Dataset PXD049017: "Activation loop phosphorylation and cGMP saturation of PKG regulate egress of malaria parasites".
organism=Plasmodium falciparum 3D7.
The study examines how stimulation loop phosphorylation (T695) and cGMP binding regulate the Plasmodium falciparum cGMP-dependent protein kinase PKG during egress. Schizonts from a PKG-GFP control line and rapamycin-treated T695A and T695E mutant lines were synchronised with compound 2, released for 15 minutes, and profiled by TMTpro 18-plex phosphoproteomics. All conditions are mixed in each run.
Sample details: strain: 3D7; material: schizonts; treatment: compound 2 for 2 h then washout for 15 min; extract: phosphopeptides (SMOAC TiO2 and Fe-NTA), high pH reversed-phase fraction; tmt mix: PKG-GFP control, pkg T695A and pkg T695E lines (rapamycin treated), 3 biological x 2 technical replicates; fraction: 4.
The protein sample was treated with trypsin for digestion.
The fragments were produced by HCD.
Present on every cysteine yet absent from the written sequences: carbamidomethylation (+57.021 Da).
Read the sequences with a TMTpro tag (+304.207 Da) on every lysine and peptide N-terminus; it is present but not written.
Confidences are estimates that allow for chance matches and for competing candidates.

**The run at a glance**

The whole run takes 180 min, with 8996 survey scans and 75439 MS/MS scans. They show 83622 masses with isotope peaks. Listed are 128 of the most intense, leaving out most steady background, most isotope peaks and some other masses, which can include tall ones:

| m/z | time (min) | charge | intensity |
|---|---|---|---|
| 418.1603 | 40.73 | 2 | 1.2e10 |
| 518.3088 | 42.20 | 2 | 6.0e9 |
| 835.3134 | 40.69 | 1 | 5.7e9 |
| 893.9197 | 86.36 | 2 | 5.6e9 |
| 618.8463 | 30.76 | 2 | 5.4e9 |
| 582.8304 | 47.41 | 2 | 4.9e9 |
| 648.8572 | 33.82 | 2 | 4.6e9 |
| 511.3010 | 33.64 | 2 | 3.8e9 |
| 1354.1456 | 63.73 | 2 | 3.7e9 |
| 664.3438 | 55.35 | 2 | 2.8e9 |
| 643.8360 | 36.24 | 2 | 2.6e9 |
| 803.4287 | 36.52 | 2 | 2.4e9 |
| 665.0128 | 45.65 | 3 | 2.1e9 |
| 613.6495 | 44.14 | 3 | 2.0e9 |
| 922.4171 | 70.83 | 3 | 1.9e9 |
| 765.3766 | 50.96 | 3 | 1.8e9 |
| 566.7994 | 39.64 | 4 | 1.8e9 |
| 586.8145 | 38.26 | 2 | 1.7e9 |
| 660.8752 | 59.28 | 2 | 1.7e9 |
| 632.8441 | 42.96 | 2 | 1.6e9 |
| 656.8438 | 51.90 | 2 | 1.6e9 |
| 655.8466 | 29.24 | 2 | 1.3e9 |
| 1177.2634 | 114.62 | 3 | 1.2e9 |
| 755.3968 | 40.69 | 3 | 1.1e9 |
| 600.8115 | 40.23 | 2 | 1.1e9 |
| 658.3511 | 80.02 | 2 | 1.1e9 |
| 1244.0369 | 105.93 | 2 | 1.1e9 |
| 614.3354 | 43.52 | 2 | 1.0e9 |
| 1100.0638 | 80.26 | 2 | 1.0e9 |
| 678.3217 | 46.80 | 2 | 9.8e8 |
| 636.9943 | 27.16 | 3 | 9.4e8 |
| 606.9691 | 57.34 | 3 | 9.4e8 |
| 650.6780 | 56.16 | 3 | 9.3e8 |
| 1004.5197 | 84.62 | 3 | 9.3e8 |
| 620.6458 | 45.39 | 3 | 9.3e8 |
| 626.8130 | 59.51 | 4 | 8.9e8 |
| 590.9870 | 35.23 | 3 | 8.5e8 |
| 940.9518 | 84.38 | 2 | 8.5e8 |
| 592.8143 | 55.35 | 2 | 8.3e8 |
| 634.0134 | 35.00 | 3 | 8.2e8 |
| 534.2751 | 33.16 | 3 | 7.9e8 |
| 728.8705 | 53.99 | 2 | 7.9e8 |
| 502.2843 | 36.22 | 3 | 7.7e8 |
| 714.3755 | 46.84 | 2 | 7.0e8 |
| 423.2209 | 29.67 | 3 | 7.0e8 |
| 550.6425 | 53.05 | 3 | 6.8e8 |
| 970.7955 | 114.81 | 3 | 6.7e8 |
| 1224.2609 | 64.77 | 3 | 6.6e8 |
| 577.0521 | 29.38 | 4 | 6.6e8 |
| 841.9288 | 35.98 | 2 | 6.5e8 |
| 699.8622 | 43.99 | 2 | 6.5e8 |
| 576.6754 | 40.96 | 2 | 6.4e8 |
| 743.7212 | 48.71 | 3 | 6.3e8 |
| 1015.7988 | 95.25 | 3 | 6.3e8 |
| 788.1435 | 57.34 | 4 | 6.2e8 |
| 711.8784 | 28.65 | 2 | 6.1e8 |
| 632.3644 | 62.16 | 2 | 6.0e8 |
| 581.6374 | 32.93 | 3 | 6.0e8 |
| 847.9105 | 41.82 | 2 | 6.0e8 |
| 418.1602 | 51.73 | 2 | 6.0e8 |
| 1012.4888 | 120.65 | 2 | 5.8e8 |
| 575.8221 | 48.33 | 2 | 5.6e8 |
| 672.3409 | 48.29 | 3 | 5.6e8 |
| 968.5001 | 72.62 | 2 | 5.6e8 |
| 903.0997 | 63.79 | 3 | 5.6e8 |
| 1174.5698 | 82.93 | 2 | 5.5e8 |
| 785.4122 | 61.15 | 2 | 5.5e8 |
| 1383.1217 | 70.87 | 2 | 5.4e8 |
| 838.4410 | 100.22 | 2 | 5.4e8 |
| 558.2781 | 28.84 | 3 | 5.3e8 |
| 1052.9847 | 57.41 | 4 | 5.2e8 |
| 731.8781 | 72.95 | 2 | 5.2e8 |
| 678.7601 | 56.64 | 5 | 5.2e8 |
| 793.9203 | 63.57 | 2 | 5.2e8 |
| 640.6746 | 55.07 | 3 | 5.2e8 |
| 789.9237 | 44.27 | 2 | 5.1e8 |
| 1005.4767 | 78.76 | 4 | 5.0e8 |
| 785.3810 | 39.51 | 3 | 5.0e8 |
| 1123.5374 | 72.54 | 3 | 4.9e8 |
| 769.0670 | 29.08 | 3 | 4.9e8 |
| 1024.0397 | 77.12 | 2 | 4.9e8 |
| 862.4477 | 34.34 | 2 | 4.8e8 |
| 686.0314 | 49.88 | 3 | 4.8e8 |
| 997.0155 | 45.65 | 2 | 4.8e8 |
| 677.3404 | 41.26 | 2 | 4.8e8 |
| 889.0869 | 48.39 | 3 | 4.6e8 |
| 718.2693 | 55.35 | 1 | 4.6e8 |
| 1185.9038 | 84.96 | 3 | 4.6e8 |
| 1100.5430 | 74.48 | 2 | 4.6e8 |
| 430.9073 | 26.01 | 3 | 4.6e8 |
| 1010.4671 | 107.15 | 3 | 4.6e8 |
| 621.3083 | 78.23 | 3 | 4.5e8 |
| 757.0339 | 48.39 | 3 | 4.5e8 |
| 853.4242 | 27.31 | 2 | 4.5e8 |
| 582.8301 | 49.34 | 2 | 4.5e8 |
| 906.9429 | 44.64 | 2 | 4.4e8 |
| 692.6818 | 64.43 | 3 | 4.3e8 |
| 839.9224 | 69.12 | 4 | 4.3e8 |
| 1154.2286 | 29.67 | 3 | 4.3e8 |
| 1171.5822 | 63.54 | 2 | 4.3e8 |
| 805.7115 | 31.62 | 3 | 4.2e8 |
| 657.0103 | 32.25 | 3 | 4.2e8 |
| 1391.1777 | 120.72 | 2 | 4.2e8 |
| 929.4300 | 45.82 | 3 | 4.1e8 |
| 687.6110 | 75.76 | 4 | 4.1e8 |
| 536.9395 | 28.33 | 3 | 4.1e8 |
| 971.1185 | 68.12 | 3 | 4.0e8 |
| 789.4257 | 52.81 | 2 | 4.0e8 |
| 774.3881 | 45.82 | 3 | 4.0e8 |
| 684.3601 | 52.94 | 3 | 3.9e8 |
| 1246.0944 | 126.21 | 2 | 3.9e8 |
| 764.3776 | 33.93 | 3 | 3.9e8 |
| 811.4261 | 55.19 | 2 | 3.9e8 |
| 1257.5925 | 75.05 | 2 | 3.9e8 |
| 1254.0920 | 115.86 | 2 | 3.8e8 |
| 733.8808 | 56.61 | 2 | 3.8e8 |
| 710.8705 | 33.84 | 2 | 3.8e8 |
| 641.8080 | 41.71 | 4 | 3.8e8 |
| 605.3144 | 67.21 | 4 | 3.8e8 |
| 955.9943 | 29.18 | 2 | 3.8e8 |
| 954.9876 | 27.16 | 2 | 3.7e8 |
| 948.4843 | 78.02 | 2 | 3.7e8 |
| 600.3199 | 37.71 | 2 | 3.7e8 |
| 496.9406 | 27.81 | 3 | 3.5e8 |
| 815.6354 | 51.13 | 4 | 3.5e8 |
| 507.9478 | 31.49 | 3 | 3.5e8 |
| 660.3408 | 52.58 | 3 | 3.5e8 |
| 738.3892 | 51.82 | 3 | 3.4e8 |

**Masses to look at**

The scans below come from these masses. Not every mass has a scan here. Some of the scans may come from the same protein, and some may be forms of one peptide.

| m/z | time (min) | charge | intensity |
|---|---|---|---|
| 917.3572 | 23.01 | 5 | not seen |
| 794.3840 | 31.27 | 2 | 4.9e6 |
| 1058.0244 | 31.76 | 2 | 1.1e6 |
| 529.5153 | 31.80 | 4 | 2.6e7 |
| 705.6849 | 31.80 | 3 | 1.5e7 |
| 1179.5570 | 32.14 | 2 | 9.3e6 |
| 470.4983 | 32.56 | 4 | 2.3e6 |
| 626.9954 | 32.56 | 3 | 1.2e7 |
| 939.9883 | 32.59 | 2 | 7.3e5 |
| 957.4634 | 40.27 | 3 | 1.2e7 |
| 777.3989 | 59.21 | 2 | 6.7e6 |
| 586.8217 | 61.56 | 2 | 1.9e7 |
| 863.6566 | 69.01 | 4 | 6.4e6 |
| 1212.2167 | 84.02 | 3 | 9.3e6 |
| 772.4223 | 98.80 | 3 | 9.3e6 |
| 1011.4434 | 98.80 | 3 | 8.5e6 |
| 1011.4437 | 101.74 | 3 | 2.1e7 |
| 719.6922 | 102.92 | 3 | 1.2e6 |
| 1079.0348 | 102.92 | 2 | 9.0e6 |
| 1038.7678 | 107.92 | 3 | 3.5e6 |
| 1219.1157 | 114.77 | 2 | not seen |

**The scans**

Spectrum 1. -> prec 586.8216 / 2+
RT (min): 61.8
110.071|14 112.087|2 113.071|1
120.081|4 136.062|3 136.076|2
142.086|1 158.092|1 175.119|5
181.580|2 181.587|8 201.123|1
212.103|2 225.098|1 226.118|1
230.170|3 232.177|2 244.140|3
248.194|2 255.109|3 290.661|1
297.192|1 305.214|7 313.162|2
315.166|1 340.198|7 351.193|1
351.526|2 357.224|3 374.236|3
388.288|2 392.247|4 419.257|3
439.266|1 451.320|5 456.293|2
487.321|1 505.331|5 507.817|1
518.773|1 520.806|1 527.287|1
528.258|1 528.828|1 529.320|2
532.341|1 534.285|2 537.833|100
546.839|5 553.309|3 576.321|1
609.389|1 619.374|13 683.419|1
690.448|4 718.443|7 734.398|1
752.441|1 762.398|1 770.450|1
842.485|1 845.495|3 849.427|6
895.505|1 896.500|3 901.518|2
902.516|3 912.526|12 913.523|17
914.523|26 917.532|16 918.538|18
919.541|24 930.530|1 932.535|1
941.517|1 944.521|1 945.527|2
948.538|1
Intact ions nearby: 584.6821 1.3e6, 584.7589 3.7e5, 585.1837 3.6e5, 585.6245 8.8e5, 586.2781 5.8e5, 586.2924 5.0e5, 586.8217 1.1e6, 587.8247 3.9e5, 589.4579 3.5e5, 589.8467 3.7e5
Interpretation: SLNVIS[Phospho]R
Confidence in the match: low
Also possible: SLNVLS[Phospho]R - low
The I/L forms fit the peaks equally well.
Protein: Sodium/hydrogen exchanger (PF3D7_1303500, Q8IET0)
Fragment annotation (best match):
* 112.087 = imm(R-17)
* 158.092 = y1-17
* 175.119 = y1
* 244.140 = y2-98
* 305.214 = whole tag
* 357.224 = y3-98
* 392.247 = b1
* 456.293 = y4-98
* 487.321 = b2-18
* 505.331 = b2
* 537.833 = prec-98^2
* 619.374 = b3
* 683.419 = y6-98
* 690.448 = a4
* 718.443 = b4

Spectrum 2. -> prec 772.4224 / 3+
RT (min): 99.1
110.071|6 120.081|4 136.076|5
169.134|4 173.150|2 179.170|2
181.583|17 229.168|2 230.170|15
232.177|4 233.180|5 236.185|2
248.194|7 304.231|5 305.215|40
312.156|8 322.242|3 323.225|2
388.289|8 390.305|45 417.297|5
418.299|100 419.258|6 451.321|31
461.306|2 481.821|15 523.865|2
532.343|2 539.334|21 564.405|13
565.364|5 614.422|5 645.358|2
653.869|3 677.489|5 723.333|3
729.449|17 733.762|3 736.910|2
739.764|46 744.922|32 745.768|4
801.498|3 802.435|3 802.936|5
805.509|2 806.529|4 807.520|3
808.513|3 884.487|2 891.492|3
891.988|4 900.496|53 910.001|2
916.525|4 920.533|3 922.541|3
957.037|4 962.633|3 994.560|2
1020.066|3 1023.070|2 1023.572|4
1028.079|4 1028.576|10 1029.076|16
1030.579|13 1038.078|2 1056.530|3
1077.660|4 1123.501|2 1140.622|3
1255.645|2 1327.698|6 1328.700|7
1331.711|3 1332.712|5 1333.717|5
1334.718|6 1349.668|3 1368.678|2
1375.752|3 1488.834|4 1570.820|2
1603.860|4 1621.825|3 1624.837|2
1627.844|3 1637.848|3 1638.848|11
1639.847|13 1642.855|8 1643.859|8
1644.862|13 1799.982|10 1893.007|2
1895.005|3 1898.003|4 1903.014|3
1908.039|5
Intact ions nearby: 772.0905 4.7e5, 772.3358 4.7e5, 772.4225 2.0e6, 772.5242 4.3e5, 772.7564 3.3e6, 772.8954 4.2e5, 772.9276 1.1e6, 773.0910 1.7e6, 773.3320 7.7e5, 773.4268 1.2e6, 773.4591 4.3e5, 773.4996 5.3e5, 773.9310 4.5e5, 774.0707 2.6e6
Interpretation: IPVDIS[Phospho]NDDREIIK
Confidence in the match: high
Also possible: nothing close
Protein: Sodium/hydrogen exchanger (PF3D7_1303500, Q8IET0)
Fragment annotation:
* 305.215 = whole tag
* 312.156 = int PVD
* 390.305 = a1
* 418.299 = b1
* 451.321 = y1
* 481.821 = y5^2
* 539.334 = y6^2
* 564.405 = y2
* 614.422 = b3
* 645.358 = y8-17^2
* 653.869 = y8^2
* 677.489 = y3
* 729.449 = b4
* 739.764 = prec-98^3
* 744.922 = y10-98^2
* 802.435 = y11-98^2
* 802.936 = y11-98^2 isotope
* 806.529 = y4
* 900.496 = y13-98^2
* 962.633 = y5
* 1077.660 = y6
* 1140.622 = b8-98
* 1255.645 = b9-98
* 1375.752 = y9-98
* 1488.834 = y10-98
* 1603.860 = y11-98
* 1799.982 = y13-98

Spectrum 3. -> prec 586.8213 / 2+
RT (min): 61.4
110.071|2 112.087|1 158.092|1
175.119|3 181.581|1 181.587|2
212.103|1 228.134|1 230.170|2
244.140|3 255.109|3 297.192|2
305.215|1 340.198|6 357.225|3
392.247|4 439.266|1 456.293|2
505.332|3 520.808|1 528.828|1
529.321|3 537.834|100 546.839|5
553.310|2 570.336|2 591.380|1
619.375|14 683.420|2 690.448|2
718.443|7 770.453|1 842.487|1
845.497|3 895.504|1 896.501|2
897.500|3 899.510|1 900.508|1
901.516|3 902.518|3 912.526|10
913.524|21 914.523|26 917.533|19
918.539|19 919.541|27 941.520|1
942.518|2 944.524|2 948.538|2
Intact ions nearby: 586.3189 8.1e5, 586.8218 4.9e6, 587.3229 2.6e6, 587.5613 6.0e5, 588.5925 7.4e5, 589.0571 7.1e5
Interpretation: SLNVIS[Phospho]R
Confidence in the match: low
Also possible: SLNVLS[Phospho]R - low
The I/L forms fit the peaks equally well.
Protein: Sodium/hydrogen exchanger (PF3D7_1303500, Q8IET0)
Fragment annotation (best match):
* 112.087 = imm(R-17)
* 158.092 = y1-17
* 175.119 = y1
* 228.134 = int LN
* 244.140 = y2-98
* 305.215 = whole tag
* 357.225 = y3-98
* 392.247 = b1
* 456.293 = y4-98
* 505.332 = b2
* 537.834 = prec-98^2
* 570.336 = y5-98
* 591.380 = a3
* 619.375 = b3
* 683.420 = y6-98
* 690.448 = a4
* 718.443 = b4

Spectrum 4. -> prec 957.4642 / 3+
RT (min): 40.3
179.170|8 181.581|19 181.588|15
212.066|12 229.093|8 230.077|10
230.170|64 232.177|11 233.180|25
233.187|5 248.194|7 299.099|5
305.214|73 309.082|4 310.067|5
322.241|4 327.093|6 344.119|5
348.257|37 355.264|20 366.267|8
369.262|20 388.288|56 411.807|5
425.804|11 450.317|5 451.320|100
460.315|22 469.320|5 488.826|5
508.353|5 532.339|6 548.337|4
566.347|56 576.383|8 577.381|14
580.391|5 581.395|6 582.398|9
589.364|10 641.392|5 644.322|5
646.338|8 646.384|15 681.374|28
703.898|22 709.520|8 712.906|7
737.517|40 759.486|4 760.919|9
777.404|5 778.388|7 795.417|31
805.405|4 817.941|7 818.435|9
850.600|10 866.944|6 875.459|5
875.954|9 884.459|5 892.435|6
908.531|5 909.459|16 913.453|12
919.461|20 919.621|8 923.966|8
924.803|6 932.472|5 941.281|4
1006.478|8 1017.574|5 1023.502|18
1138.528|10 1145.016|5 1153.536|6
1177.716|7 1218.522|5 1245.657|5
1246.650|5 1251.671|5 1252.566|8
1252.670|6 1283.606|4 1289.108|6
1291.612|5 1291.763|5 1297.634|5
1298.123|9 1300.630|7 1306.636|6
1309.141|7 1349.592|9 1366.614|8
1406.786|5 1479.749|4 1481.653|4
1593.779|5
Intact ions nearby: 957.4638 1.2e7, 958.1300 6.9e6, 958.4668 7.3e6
Interpretation: KIS[Phospho]GSNNDNNDNNNDDK
Confidence in the match: fairly high
Also possible: nothing close
Protein: Sodium/hydrogen exchanger (PF3D7_1303500, Q8IET0)
Fragment annotation:
* 229.093 = int NN
* 230.077 = int ND
* 305.214 = whole tag
* 344.119 = int NND
* 369.262 = b1^2
* 425.804 = b2^2
* 451.320 = y1
* 460.315 = b3-98^2
* 488.826 = b4-98^2
* 532.339 = b5-98^2
* 548.337 = y2-18
* 566.347 = y2
* 589.364 = b6-98^2
* 646.384 = b7-98^2
* 681.374 = y3
* 703.898 = b8-98^2
* 709.520 = a1
* 737.517 = b1
* 760.919 = b9-98^2
* 777.404 = y4-18
* 778.388 = y4-17
* 795.417 = y4
* 817.941 = b10-98^2
* 850.600 = b2
* 875.459 = b11-98^2
* 875.954 = b11-98^2 isotope
* 892.435 = y5-17
* 909.459 = y5
* 919.621 = b3-98
* 924.803 = prec-98^3
* 932.472 = b12-98^2
* 1006.478 = y6-17
* 1023.502 = y6
* 1138.528 = y7
* 1177.716 = b6-98
* 1252.566 = y8
* 1291.763 = b7-98
* 1349.592 = y9-17
* 1366.614 = y9
* 1406.786 = b8-98
* 1481.653 = y10

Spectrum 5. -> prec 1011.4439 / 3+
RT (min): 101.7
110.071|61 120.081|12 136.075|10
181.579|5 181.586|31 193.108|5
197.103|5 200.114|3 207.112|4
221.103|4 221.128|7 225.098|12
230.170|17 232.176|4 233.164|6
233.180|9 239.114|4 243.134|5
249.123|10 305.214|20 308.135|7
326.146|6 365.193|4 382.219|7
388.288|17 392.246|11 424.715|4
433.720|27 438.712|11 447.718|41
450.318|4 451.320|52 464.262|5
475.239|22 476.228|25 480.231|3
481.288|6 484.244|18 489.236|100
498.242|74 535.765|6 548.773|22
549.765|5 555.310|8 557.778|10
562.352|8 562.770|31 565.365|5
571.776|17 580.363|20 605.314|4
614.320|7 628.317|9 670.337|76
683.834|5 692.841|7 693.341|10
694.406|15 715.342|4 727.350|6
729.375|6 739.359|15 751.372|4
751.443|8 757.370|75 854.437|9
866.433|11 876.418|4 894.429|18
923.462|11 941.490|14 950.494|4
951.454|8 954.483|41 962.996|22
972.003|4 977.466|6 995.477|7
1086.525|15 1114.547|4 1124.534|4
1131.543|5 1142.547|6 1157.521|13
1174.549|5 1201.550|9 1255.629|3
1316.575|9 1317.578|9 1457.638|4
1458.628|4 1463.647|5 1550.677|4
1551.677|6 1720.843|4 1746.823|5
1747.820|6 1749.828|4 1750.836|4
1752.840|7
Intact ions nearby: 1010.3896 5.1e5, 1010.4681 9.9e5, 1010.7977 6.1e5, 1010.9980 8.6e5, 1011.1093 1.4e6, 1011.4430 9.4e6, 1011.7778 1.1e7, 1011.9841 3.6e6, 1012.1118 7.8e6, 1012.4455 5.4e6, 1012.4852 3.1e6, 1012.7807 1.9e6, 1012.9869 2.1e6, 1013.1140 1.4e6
Interpretation: SYDSHTFIESFDDYS[Phospho]CNEK
Confidence in the match: high
Also possible: nothing close
Protein: Sodium/hydrogen exchanger (PF3D7_1303500, Q8IET0)
Fragment annotation:
* 110.071 = imm(H)
* 120.081 = imm(F)
* 136.075 = imm(Y)
* 197.103 = int SH-28
* 221.103 = int HT-18
* 221.128 = int TF-28
* 225.098 = int SH
* 239.114 = int HT
* 243.134 = int IE
* 249.123 = int TF
* 305.214 = whole tag
* 308.135 = int SHT-18
* 326.146 = int SHT
* 392.246 = b1
* 438.712 = b5-18^2
* 447.718 = b5^2
* 451.320 = y1
* 489.236 = b6-18^2
* 498.242 = b6^2
* 555.310 = b2
* 562.352 = y2-18
* 562.770 = b7-18^2
* 571.776 = b7^2
* 580.363 = y2
* 628.317 = b8^2
* 670.337 = b3
* 683.834 = b9-18^2
* 692.841 = b9^2
* 693.341 = b9^2 isotope
* 694.406 = y3
* 727.350 = b10-18^2
* 729.375 = a4
* 739.359 = b4-18
* 757.370 = b4
* 854.437 = y4
* 866.433 = a5
* 876.418 = b5-18
* 894.429 = b5
* 923.462 = y5-98
* 977.466 = b6-18
* 995.477 = b6
* 1086.525 = y6-98
* 1114.547 = a7
* 1124.534 = b7-18
* 1142.547 = b7
* 1201.550 = y7-98
* 1255.629 = b8
* 1316.575 = y8-98
* 1317.578 = y8-98 isotope
* 1463.647 = y9-98
* 1550.677 = y10-98
* 1551.677 = y10-98 isotope

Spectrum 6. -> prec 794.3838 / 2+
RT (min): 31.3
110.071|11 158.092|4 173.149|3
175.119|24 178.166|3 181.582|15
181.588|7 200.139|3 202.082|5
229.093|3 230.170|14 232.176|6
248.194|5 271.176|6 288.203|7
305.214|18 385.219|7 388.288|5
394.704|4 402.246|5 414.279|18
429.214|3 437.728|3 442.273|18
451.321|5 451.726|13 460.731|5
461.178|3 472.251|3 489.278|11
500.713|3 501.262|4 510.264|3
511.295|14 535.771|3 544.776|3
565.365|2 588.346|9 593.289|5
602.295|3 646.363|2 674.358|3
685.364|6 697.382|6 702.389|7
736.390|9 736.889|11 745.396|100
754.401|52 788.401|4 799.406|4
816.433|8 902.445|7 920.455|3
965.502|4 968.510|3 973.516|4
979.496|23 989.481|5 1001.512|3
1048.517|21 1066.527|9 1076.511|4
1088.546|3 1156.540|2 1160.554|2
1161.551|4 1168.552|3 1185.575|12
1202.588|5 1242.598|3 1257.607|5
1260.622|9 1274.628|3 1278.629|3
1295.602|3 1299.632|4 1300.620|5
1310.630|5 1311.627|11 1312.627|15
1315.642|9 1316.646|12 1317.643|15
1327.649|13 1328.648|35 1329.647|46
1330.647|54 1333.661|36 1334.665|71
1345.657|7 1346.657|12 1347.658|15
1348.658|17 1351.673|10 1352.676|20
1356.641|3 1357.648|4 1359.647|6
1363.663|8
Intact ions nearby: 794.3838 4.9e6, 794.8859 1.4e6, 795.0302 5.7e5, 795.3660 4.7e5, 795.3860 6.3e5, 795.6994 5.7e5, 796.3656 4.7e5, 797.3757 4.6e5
Interpretation: HS[Phospho]YNNVSNIR
Confidence in the match: high
Also possible: nothing close
Protein: Sodium/hydrogen exchanger (PF3D7_1303500, Q8IET0)
Fragment annotation:
* 110.071 = imm(H)
* 158.092 = y1-17
* 175.119 = y1
* 271.176 = y2-17
* 288.203 = y2
* 305.214 = whole tag
* 385.219 = y3-17
* 402.246 = y3
* 414.279 = a1
* 442.273 = b1
* 451.726 = b5-98^2
* 472.251 = y4-17
* 489.278 = y4
* 500.713 = b5^2
* 501.262 = b6-98^2
* 511.295 = b2-98
* 544.776 = b7-98^2
* 588.346 = y5
* 674.358 = b3-98
* 685.364 = y6-17
* 702.389 = y6
* 745.396 = prec-98^2
* 788.401 = b4-98
* 799.406 = y7-17
* 816.433 = y7
* 902.445 = b5-98
* 979.496 = y8
* 1001.512 = b6-98
* 1048.517 = y9-98
* 1088.546 = b7-98
* 1202.588 = b8-98

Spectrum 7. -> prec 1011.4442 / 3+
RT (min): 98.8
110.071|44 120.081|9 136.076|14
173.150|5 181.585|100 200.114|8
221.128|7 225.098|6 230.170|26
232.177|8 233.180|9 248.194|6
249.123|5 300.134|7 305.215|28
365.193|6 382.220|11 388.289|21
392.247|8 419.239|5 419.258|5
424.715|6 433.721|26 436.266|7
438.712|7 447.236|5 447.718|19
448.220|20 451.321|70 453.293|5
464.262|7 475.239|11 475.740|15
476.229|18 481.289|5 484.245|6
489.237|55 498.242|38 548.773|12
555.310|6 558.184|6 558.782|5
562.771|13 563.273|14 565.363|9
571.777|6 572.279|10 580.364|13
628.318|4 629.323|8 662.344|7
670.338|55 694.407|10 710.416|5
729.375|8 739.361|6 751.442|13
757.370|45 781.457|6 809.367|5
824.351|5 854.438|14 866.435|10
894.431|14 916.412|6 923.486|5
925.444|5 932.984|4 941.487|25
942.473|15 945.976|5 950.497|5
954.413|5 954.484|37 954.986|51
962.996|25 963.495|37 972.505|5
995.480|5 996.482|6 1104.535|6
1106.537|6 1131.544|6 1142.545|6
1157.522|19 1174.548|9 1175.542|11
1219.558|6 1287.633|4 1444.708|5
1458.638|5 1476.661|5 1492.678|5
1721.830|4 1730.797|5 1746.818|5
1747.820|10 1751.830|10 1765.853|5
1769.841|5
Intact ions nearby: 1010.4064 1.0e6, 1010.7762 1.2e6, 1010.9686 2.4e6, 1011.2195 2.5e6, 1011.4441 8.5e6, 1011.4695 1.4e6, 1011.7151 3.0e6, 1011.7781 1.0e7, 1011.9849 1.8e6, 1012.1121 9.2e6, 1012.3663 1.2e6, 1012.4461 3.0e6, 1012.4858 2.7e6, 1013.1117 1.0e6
The same precursor as scan 5, but 3 min earlier. A modification may sit on another residue here, which would move the fragments between the two sites. The peaks in common include scan 5's b6^2, b7, b7^2, b8^2, y1, y2, y3 and y4.
Interpretation: SYDSHTFIES[Phospho]FDDYSCNEK
Confidence in the match: fairly high
Also possible: nothing close
Protein: Sodium/hydrogen exchanger (PF3D7_1303500, Q8IET0)
Fragment annotation:
* 110.071 = imm(H)
* 120.081 = imm(F)
* 136.076 = imm(Y)
* 305.215 = whole tag
* 392.247 = b1
* 438.712 = b5-18^2
* 447.718 = b5^2
* 448.220 = b5^2 isotope
* 451.321 = y1
* 489.237 = b6-18^2
* 498.242 = b6^2
* 555.310 = b2
* 562.771 = b7-18^2
* 563.273 = b7-18^2 isotope
* 571.777 = b7^2
* 580.364 = y2
* 628.318 = b8^2
* 670.338 = b3
* 694.407 = y3
* 729.375 = a4
* 739.361 = b4-18
* 757.370 = b4
* 854.438 = y4
* 866.435 = a5
* 894.431 = b5
* 995.480 = b6
* 1104.535 = y6
* 1142.545 = b7
* 1219.558 = y7

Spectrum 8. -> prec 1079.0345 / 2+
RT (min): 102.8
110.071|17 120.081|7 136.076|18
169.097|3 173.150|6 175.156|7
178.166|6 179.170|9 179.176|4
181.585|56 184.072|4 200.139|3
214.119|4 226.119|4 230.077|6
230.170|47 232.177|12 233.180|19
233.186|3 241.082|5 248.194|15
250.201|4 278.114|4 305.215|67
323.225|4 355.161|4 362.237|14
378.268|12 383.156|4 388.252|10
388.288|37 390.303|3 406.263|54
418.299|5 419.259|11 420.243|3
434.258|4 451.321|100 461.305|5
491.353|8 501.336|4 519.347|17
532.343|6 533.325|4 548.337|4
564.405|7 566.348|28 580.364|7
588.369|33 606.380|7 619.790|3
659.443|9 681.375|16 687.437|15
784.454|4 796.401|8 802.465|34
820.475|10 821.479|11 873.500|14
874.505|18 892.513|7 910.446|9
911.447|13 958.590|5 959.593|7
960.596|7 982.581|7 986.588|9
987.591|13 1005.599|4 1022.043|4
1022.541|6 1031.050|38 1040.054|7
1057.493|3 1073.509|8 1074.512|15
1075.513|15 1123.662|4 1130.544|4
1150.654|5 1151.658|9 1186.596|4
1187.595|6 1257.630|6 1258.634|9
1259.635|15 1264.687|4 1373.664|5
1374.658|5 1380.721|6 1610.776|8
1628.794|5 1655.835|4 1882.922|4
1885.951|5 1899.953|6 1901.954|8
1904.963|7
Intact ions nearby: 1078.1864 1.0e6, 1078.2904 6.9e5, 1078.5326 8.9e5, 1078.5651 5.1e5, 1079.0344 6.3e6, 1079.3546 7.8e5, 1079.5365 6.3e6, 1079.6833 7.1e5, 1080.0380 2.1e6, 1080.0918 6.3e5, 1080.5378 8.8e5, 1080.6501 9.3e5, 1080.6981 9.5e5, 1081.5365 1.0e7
Interpretation: TIS[Phospho]VDALYNDDDK
Confidence in the match: high
Also possible: nothing close
Protein: Sodium/hydrogen exchanger (PF3D7_1303500, Q8IET0)
Fragment annotation:
* 136.076 = imm(Y)
* 305.215 = whole tag
* 378.268 = a1
* 406.263 = b1
* 451.321 = y1
* 491.353 = a2
* 501.336 = b2-18
* 519.347 = b2
* 548.337 = y2-18
* 566.348 = y2
* 588.369 = b3-98
* 681.375 = y3
* 687.437 = b4-98
* 796.401 = y4
* 802.465 = b5-98
* 873.500 = b6-98
* 910.446 = y5
* 986.588 = b7-98
* 1073.509 = y6
* 1186.596 = y7
* 1187.595 = y7 isotope
* 1257.630 = y8
* 1258.634 = y8 isotope

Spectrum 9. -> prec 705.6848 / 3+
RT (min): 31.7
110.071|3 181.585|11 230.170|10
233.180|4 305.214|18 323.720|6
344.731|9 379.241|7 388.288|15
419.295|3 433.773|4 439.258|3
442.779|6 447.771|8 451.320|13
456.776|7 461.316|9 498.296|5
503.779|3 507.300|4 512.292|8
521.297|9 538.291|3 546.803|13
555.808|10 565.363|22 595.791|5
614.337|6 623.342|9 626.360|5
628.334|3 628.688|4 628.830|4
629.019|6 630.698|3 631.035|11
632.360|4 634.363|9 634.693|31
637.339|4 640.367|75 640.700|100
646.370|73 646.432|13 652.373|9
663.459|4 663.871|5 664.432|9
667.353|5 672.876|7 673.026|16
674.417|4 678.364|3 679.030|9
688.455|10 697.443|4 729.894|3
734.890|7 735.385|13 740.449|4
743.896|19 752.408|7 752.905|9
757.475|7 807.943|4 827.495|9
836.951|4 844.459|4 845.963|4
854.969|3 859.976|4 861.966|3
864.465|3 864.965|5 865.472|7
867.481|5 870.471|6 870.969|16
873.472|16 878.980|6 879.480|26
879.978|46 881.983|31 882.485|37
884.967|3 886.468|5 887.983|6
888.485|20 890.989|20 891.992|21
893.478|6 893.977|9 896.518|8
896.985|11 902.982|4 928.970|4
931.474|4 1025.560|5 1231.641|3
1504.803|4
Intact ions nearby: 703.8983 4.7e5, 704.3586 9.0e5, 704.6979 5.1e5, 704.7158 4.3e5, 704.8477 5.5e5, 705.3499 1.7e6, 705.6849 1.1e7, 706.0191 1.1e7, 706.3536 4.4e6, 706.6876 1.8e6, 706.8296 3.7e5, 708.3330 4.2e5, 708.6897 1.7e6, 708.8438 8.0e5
Interpretation: RARS[Phospho]HES[Phospho]YVNK
Confidence in the match: fairly high
Also possible: nothing close
Protein: Sodium/hydrogen exchanger (PF3D7_1303500, Q8IET0)
Fragment annotation:
* 110.071 = imm(H)
* 305.214 = whole tag
* 344.731 = b3^2
* 379.241 = b4-98^2
* 447.771 = b5-98^2
* 451.320 = y1
* 461.316 = b1
* 512.292 = b6-98^2
* 565.363 = y2
* 595.791 = b7-98^2
* 664.432 = y3
* 673.026 = prec-98^3
* 688.455 = b3
* 757.475 = b4-98
* 827.495 = y4
* 896.518 = y5-98
* 1025.560 = y6-98

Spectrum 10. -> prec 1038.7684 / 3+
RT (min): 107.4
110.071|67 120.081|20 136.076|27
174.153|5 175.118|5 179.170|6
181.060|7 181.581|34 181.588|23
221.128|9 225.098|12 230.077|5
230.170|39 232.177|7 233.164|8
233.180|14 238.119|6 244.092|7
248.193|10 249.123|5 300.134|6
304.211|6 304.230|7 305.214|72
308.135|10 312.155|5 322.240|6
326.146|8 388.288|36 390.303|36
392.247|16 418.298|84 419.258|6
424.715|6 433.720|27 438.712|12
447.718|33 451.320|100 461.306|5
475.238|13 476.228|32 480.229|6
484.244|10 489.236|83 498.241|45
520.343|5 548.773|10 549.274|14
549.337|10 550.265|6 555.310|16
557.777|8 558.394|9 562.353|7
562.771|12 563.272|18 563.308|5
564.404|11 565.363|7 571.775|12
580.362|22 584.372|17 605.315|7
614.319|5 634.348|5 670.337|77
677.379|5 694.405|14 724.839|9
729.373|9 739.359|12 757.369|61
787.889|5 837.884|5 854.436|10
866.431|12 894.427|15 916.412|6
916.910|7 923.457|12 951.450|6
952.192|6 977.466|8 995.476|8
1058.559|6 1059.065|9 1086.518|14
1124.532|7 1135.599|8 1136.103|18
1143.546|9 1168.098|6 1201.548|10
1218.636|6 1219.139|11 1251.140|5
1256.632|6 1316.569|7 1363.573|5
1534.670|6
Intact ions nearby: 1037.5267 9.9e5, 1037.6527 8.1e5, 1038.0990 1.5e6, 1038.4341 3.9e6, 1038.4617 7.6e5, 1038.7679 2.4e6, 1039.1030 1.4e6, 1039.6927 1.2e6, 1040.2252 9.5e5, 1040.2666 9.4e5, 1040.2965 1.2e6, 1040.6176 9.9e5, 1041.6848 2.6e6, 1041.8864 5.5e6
Interpretation: SYDSHTFIES[Phospho]FDDYS[Phospho]CNEK with an M+2 precursor
Confidence in the match: fairly high
Also possible: SYDSHT[Phospho]FIESFDDYS[Phospho]CNEK with an M+2 precursor - very low
The fragments leave the site open.
Protein: Sodium/hydrogen exchanger (PF3D7_1303500, Q8IET0)
Fragment annotation (best match):
* 110.071 = imm(H)
* 120.081 = imm(F)
* 136.076 = imm(Y)
* 221.128 = int TF-28
* 225.098 = int SH
* 244.092 = int NE
* 249.123 = int TF
* 305.214 = whole tag
* 308.135 = int SHT-18
* 326.146 = int SHT
* 392.247 = b1
* 438.712 = b5-18^2
* 447.718 = b5^2
* 451.320 = y1
* 489.236 = b6-18^2
* 498.241 = b6^2
* 555.310 = b2
* 562.353 = y2-18
* 562.771 = b7-18^2
* 563.272 = b7-18^2 isotope
* 571.775 = b7^2
* 580.362 = y2
* 670.337 = b3
* 677.379 = y3-17
* 694.405 = y3
* 729.373 = a4
* 739.359 = b4-18
* 757.369 = b4
* 854.436 = y4
* 866.431 = a5
* 894.427 = b5
* 923.457 = y5-98
* 977.466 = b6-18
* 995.476 = b6
* 1086.518 = y6-98
* 1124.532 = b7-18
* 1201.548 = y7-98
* 1316.569 = y8-98

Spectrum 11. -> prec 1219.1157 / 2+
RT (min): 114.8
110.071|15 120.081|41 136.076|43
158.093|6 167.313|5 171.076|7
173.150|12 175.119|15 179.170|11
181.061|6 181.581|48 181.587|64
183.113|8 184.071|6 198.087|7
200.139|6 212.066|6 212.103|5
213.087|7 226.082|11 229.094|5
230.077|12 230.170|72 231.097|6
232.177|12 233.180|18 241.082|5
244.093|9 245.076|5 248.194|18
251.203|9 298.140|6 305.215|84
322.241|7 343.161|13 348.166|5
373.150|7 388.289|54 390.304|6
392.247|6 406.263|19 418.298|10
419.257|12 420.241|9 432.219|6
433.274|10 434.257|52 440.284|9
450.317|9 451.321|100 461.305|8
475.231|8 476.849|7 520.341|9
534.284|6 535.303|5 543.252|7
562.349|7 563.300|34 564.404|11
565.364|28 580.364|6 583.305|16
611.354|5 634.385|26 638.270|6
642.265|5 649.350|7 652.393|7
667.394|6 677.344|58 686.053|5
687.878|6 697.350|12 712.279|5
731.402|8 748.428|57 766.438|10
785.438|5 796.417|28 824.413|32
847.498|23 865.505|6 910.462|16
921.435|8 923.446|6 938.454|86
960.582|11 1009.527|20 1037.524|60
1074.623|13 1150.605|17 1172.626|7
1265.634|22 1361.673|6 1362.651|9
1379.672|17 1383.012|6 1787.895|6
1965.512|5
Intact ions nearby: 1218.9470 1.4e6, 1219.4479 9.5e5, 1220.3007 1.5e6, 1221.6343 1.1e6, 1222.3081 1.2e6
Interpretation: EENFNVIDNIVNS[Phospho]NK
Confidence in the match: high
Also possible: nothing close
Protein: Sodium/hydrogen exchanger (PF3D7_1303500, Q8IET0)
Fragment annotation:
* 120.081 = imm(F)
* 226.082 = int EN-18
* 230.077 = int DN
* 244.093 = int EN
* 305.215 = whole tag
* 343.161 = int IDN
* 406.263 = a1
* 434.257 = b1
* 451.321 = y1
* 475.231 = int NFNV
* 535.303 = a2
* 563.300 = b2
* 565.364 = y2
* 634.385 = y3-98
* 649.350 = a3
* 677.344 = b3
* 748.428 = y4-98
* 796.417 = a4
* 824.413 = b4
* 847.498 = y5-98
* 910.462 = a5
* 921.435 = b5-17
* 938.454 = b5
* 960.582 = y6-98
* 1009.527 = a6
* 1037.524 = b6
* 1074.623 = y7-98
* 1150.605 = b7
* 1265.634 = b8
* 1361.673 = b9-18
* 1362.651 = b9-17
* 1379.672 = b9

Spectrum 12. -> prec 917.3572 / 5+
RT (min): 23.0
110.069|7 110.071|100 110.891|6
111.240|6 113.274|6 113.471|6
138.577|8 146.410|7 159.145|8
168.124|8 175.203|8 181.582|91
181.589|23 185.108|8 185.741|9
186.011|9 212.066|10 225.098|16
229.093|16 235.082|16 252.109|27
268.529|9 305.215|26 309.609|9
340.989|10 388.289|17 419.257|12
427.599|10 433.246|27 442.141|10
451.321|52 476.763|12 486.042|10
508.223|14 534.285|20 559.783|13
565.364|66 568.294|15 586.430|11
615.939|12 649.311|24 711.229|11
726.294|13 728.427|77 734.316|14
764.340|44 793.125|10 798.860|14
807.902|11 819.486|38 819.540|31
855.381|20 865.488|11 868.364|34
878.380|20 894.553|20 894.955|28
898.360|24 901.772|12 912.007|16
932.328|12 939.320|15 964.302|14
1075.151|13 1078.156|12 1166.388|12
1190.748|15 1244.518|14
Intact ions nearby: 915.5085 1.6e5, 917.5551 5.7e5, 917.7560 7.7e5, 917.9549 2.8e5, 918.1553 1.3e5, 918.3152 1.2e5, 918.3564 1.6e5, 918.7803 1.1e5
Interpretation: NDDDNHNDNHNNDDDNNNDNHNDDDNNS[Phospho]SHYNK
Confidence in the match: low
Also possible: NDDDNHNDNHNNDDDNNNDNHNDDDNNSS[Phospho]HYNK - very low
The fragments leave the site open.
Protein: Sodium/hydrogen exchanger (PF3D7_1303500, Q8IET0)
Fragment annotation (best match):
* 110.071 = imm(H)
* 305.215 = whole tag
* 419.257 = b1
* 433.246 = y4^2
* 451.321 = y1
* 476.763 = y5^2
* 508.223 = b6^2
* 534.285 = b2
* 565.364 = y2
* 568.294 = y7-98^2
* 649.311 = b3
* 728.427 = y3
* 764.340 = b4
* 865.488 = y4
* 878.380 = b5
* 1244.518 = b8

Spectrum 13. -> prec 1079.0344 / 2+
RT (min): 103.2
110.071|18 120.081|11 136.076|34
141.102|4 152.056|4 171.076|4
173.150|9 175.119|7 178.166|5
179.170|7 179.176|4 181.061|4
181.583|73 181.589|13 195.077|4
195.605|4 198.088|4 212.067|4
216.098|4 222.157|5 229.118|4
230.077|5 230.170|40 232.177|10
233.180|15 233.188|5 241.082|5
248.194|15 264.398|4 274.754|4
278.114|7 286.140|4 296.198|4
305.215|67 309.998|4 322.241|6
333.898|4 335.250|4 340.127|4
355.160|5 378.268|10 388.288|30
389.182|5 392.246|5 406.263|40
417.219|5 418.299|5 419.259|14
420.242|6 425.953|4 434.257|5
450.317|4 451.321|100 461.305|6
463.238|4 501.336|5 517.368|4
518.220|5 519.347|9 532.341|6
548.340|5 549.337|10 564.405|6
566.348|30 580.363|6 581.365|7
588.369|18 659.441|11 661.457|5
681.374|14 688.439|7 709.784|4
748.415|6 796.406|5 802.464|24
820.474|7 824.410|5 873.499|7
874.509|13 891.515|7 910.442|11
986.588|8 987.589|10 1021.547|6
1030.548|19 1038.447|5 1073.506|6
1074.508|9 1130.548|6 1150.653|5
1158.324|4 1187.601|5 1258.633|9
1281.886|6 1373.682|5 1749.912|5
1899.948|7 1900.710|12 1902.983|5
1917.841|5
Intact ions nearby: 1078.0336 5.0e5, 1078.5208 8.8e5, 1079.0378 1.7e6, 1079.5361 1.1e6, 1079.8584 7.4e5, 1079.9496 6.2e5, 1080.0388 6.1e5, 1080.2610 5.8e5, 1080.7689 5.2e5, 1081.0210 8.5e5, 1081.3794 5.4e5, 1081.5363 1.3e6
Same precursor as scan 8 and at about the same time. Shared peaks include that scan's b1, b2, y1, y2, y3, y4, y5 and y6.
Interpretation: TIS[Phospho]VDALYNDDDK
Confidence in the match: high
Also possible: nothing close
Protein: Sodium/hydrogen exchanger (PF3D7_1303500, Q8IET0)
Fragment annotation:
* 136.076 = imm(Y)
* 286.140 = int VDA
* 305.215 = whole tag
* 378.268 = a1
* 406.263 = b1
* 451.321 = y1
* 501.336 = b2-18
* 519.347 = b2
* 548.340 = y2-18
* 566.348 = y2
* 588.369 = b3-98
* 681.374 = y3
* 796.406 = y4
* 802.464 = b5-98
* 873.499 = b6-98
* 910.442 = y5
* 986.588 = b7-98
* 987.589 = b7-98 isotope
* 1073.506 = y6

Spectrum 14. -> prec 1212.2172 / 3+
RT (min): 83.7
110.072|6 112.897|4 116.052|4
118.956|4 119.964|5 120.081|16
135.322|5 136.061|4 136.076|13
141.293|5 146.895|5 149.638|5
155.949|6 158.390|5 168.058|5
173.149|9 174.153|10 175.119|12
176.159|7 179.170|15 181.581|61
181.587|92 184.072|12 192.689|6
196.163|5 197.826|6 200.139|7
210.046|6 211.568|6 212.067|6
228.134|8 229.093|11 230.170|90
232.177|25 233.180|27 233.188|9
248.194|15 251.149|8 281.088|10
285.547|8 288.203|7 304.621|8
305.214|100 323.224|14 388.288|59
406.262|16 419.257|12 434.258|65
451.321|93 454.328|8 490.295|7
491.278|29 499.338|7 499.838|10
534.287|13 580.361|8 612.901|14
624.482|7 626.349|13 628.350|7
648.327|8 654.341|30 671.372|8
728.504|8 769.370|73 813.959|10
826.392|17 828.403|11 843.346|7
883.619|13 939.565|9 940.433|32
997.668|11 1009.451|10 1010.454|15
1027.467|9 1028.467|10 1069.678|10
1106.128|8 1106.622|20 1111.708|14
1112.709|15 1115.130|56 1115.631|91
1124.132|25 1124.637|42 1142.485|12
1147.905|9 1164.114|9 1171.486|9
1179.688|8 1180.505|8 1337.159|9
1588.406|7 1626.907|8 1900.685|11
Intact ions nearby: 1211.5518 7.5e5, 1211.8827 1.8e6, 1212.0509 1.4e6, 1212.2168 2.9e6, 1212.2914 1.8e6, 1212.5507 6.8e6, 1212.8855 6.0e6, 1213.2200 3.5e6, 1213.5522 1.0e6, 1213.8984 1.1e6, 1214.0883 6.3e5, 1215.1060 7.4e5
Interpretation: EGYDGNSCFS[Phospho]S[Phospho]NNIGNDDINNKK
Confidence in the match: fairly high
Also possible: EGYDGNS[Phospho]CFS[Phospho]SNNIGNDDINNKK - very low
The fragments leave the site open.
Protein: Sodium/hydrogen exchanger (PF3D7_1303500, Q8IET0)
Fragment annotation (best match):
* 120.081 = imm(F)
* 136.076 = imm(Y)
* 305.214 = whole tag
* 406.262 = a1
* 434.258 = b1
* 451.321 = y1
* 491.278 = b2
* 499.338 = y3^2
* 612.901 = y5^2
* 626.349 = a3
* 654.341 = b3
* 769.370 = b4
* 826.392 = b5
* 883.619 = y2
* 940.433 = b6
* 997.668 = y3
* 1009.451 = b7-18
* 1027.467 = b7
* 1028.467 = b7 isotope
* 1111.708 = y4
* 1112.709 = y4 isotope

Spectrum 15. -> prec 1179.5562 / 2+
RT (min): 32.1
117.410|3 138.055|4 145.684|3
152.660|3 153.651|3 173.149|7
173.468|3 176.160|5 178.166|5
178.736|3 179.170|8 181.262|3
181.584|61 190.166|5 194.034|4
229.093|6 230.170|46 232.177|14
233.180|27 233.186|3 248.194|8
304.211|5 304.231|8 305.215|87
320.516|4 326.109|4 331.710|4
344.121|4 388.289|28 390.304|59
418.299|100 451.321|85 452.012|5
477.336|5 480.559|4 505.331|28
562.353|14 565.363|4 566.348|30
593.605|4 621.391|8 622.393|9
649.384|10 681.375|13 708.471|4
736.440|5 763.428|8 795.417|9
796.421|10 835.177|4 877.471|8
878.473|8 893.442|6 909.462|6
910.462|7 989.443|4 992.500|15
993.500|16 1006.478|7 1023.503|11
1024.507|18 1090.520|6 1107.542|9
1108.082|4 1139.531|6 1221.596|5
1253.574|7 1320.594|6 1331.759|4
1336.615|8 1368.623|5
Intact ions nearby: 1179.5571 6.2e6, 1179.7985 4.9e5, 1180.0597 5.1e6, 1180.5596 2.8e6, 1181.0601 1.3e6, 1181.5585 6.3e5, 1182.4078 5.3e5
Against scan 4, this peptide measures about 512.27 Da lighter. Recurring here: that scan's y1, y2, y3, y4, y5 and y6.
Interpretation: ISGSNNDNNDNNNDDK
Confidence in the match: high
Also possible: nothing close
Protein: Sodium/hydrogen exchanger (PF3D7_1303500, Q8IET0)
Fragment annotation:
* 229.093 = int NN
* 305.215 = whole tag
* 344.121 = int NND
* 390.304 = a1
* 418.299 = b1
* 451.321 = y1
* 477.336 = a2
* 505.331 = b2
* 562.353 = b3
* 566.348 = y2
* 621.391 = a4
* 649.384 = b4
* 681.375 = y3
* 763.428 = b5
* 795.417 = y4
* 877.471 = b6
* 878.473 = b6 isotope
* 909.462 = y5
* 992.500 = b7
* 993.500 = b7 isotope
* 1006.478 = y6-17
* 1023.503 = y6

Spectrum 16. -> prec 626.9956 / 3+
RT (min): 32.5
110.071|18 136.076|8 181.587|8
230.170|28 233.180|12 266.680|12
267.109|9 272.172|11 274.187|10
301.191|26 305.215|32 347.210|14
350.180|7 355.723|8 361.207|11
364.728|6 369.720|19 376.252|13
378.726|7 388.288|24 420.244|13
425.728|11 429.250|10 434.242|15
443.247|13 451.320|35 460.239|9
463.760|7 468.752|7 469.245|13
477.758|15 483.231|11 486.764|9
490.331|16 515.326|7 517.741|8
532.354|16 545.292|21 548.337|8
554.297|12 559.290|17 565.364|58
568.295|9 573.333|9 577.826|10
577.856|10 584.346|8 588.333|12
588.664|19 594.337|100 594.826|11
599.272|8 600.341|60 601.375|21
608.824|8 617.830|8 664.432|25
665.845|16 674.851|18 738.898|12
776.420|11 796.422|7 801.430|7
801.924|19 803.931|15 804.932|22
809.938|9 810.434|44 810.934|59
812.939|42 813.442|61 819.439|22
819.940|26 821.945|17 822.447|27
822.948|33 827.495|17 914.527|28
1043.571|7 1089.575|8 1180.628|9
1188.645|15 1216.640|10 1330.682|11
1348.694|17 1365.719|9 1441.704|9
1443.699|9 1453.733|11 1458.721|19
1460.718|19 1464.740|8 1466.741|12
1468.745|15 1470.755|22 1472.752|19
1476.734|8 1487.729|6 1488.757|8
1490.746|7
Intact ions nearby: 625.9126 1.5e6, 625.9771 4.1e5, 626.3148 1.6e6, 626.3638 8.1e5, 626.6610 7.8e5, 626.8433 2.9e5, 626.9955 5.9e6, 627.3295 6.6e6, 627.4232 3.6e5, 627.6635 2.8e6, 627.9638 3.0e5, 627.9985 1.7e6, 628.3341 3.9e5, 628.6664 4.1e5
Relative to scan 9, this peptide measures about 236.07 Da lighter. Recurring here: scan 9's y1, y2, y3 and y4.
Interpretation: ARS[Phospho]HESYVNK
Confidence in the match: high
Also possible: nothing close
Protein: Sodium/hydrogen exchanger (PF3D7_1303500, Q8IET0)
Fragment annotation:
* 110.071 = imm(H)
* 136.076 = imm(Y)
* 266.680 = b2^2
* 301.191 = b3-98^2
* 305.215 = whole tag
* 350.180 = b3^2
* 369.720 = b4-98^2
* 376.252 = b1
* 434.242 = b5-98^2
* 451.320 = y1
* 477.758 = b6-98^2
* 483.231 = b5^2
* 515.326 = b2-17
* 517.741 = b6-18^2
* 532.354 = b2
* 548.337 = y2-17
* 559.290 = b7-98^2
* 565.364 = y2
* 594.337 = prec-98^3
* 599.272 = b7-18^2
* 601.375 = b3-98
* 608.824 = b8-98^2
* 664.432 = y3
* 665.845 = b9-98^2
* 827.495 = y4
* 914.527 = y5
* 1043.571 = y6
* 1180.628 = y7
* 1216.640 = b8-98
* 1330.682 = b9-98

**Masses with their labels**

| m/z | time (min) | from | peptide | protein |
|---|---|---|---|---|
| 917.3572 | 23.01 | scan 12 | NDDDNHNDNHNNDDDNNNDNHNDDDNNS[Phospho]SHYNK (site uncertain) | Sodium/hydrogen exchanger (Q8IET0) |
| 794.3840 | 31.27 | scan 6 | HS[Phospho]YNNVSNIR | Sodium/hydrogen exchanger (Q8IET0) |
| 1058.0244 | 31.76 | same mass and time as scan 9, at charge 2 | RARS[Phospho]HES[Phospho]YVNK | Sodium/hydrogen exchanger (Q8IET0) |
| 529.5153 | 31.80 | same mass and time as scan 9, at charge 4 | RARS[Phospho]HES[Phospho]YVNK | Sodium/hydrogen exchanger (Q8IET0) |
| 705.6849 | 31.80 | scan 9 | RARS[Phospho]HES[Phospho]YVNK | Sodium/hydrogen exchanger (Q8IET0) |
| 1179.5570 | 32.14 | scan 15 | ISGSNNDNNDNNNDDK | Sodium/hydrogen exchanger (Q8IET0) |
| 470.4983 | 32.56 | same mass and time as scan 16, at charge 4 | ARS[Phospho]HESYVNK | Sodium/hydrogen exchanger (Q8IET0) |
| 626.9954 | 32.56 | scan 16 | ARS[Phospho]HESYVNK | Sodium/hydrogen exchanger (Q8IET0) |
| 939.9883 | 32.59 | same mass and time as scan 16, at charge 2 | ARS[Phospho]HESYVNK | Sodium/hydrogen exchanger (Q8IET0) |
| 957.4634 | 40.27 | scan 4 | KIS[Phospho]GSNNDNNDNNNDDK | Sodium/hydrogen exchanger (Q8IET0) |
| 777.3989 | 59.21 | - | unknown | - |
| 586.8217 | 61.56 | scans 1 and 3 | SLNVIS[Phospho]R (I or L uncertain) | Sodium/hydrogen exchanger (Q8IET0) |
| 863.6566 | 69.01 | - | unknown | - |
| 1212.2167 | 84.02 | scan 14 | EGYDGNSCFS[Phospho]S[Phospho]NNIGNDDINNKK (site uncertain) | Sodium/hydrogen exchanger (Q8IET0) |
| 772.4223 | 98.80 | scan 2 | IPVDIS[Phospho]NDDREIIK | Sodium/hydrogen exchanger (Q8IET0) |
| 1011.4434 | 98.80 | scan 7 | SYDSHTFIES[Phospho]FDDYSCNEK | Sodium/hydrogen exchanger (Q8IET0) |
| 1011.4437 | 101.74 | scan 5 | SYDSHTFIESFDDYS[Phospho]CNEK | Sodium/hydrogen exchanger (Q8IET0) |
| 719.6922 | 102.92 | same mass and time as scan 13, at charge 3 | TIS[Phospho]VDALYNDDDK | Sodium/hydrogen exchanger (Q8IET0) |
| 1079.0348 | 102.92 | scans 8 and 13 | TIS[Phospho]VDALYNDDDK | Sodium/hydrogen exchanger (Q8IET0) |
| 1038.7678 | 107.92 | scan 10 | SYDSHTFIES[Phospho]FDDYS[Phospho]CNEK with an M+2 precursor (site uncertain) | Sodium/hydrogen exchanger (Q8IET0) |
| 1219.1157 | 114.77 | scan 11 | EENFNVIDNIVNS[Phospho]NK | Sodium/hydrogen exchanger (Q8IET0) |

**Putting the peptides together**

- Scans 1, 2, 3, 4, 5, 6, 7, 8, 9, 10, 11, 12, 13, 14, 15 and 16: 12 peptides of Sodium/hydrogen exchanger (PF3D7_1303500, Q8IET0). These scans cover residues 743-761, 939-948, 987-993, 1102-1116, 1311-1324, 1335-1347, 1350-1366, 1381-1413, 1549-1571 and 1641-1651 of its 1920 residues.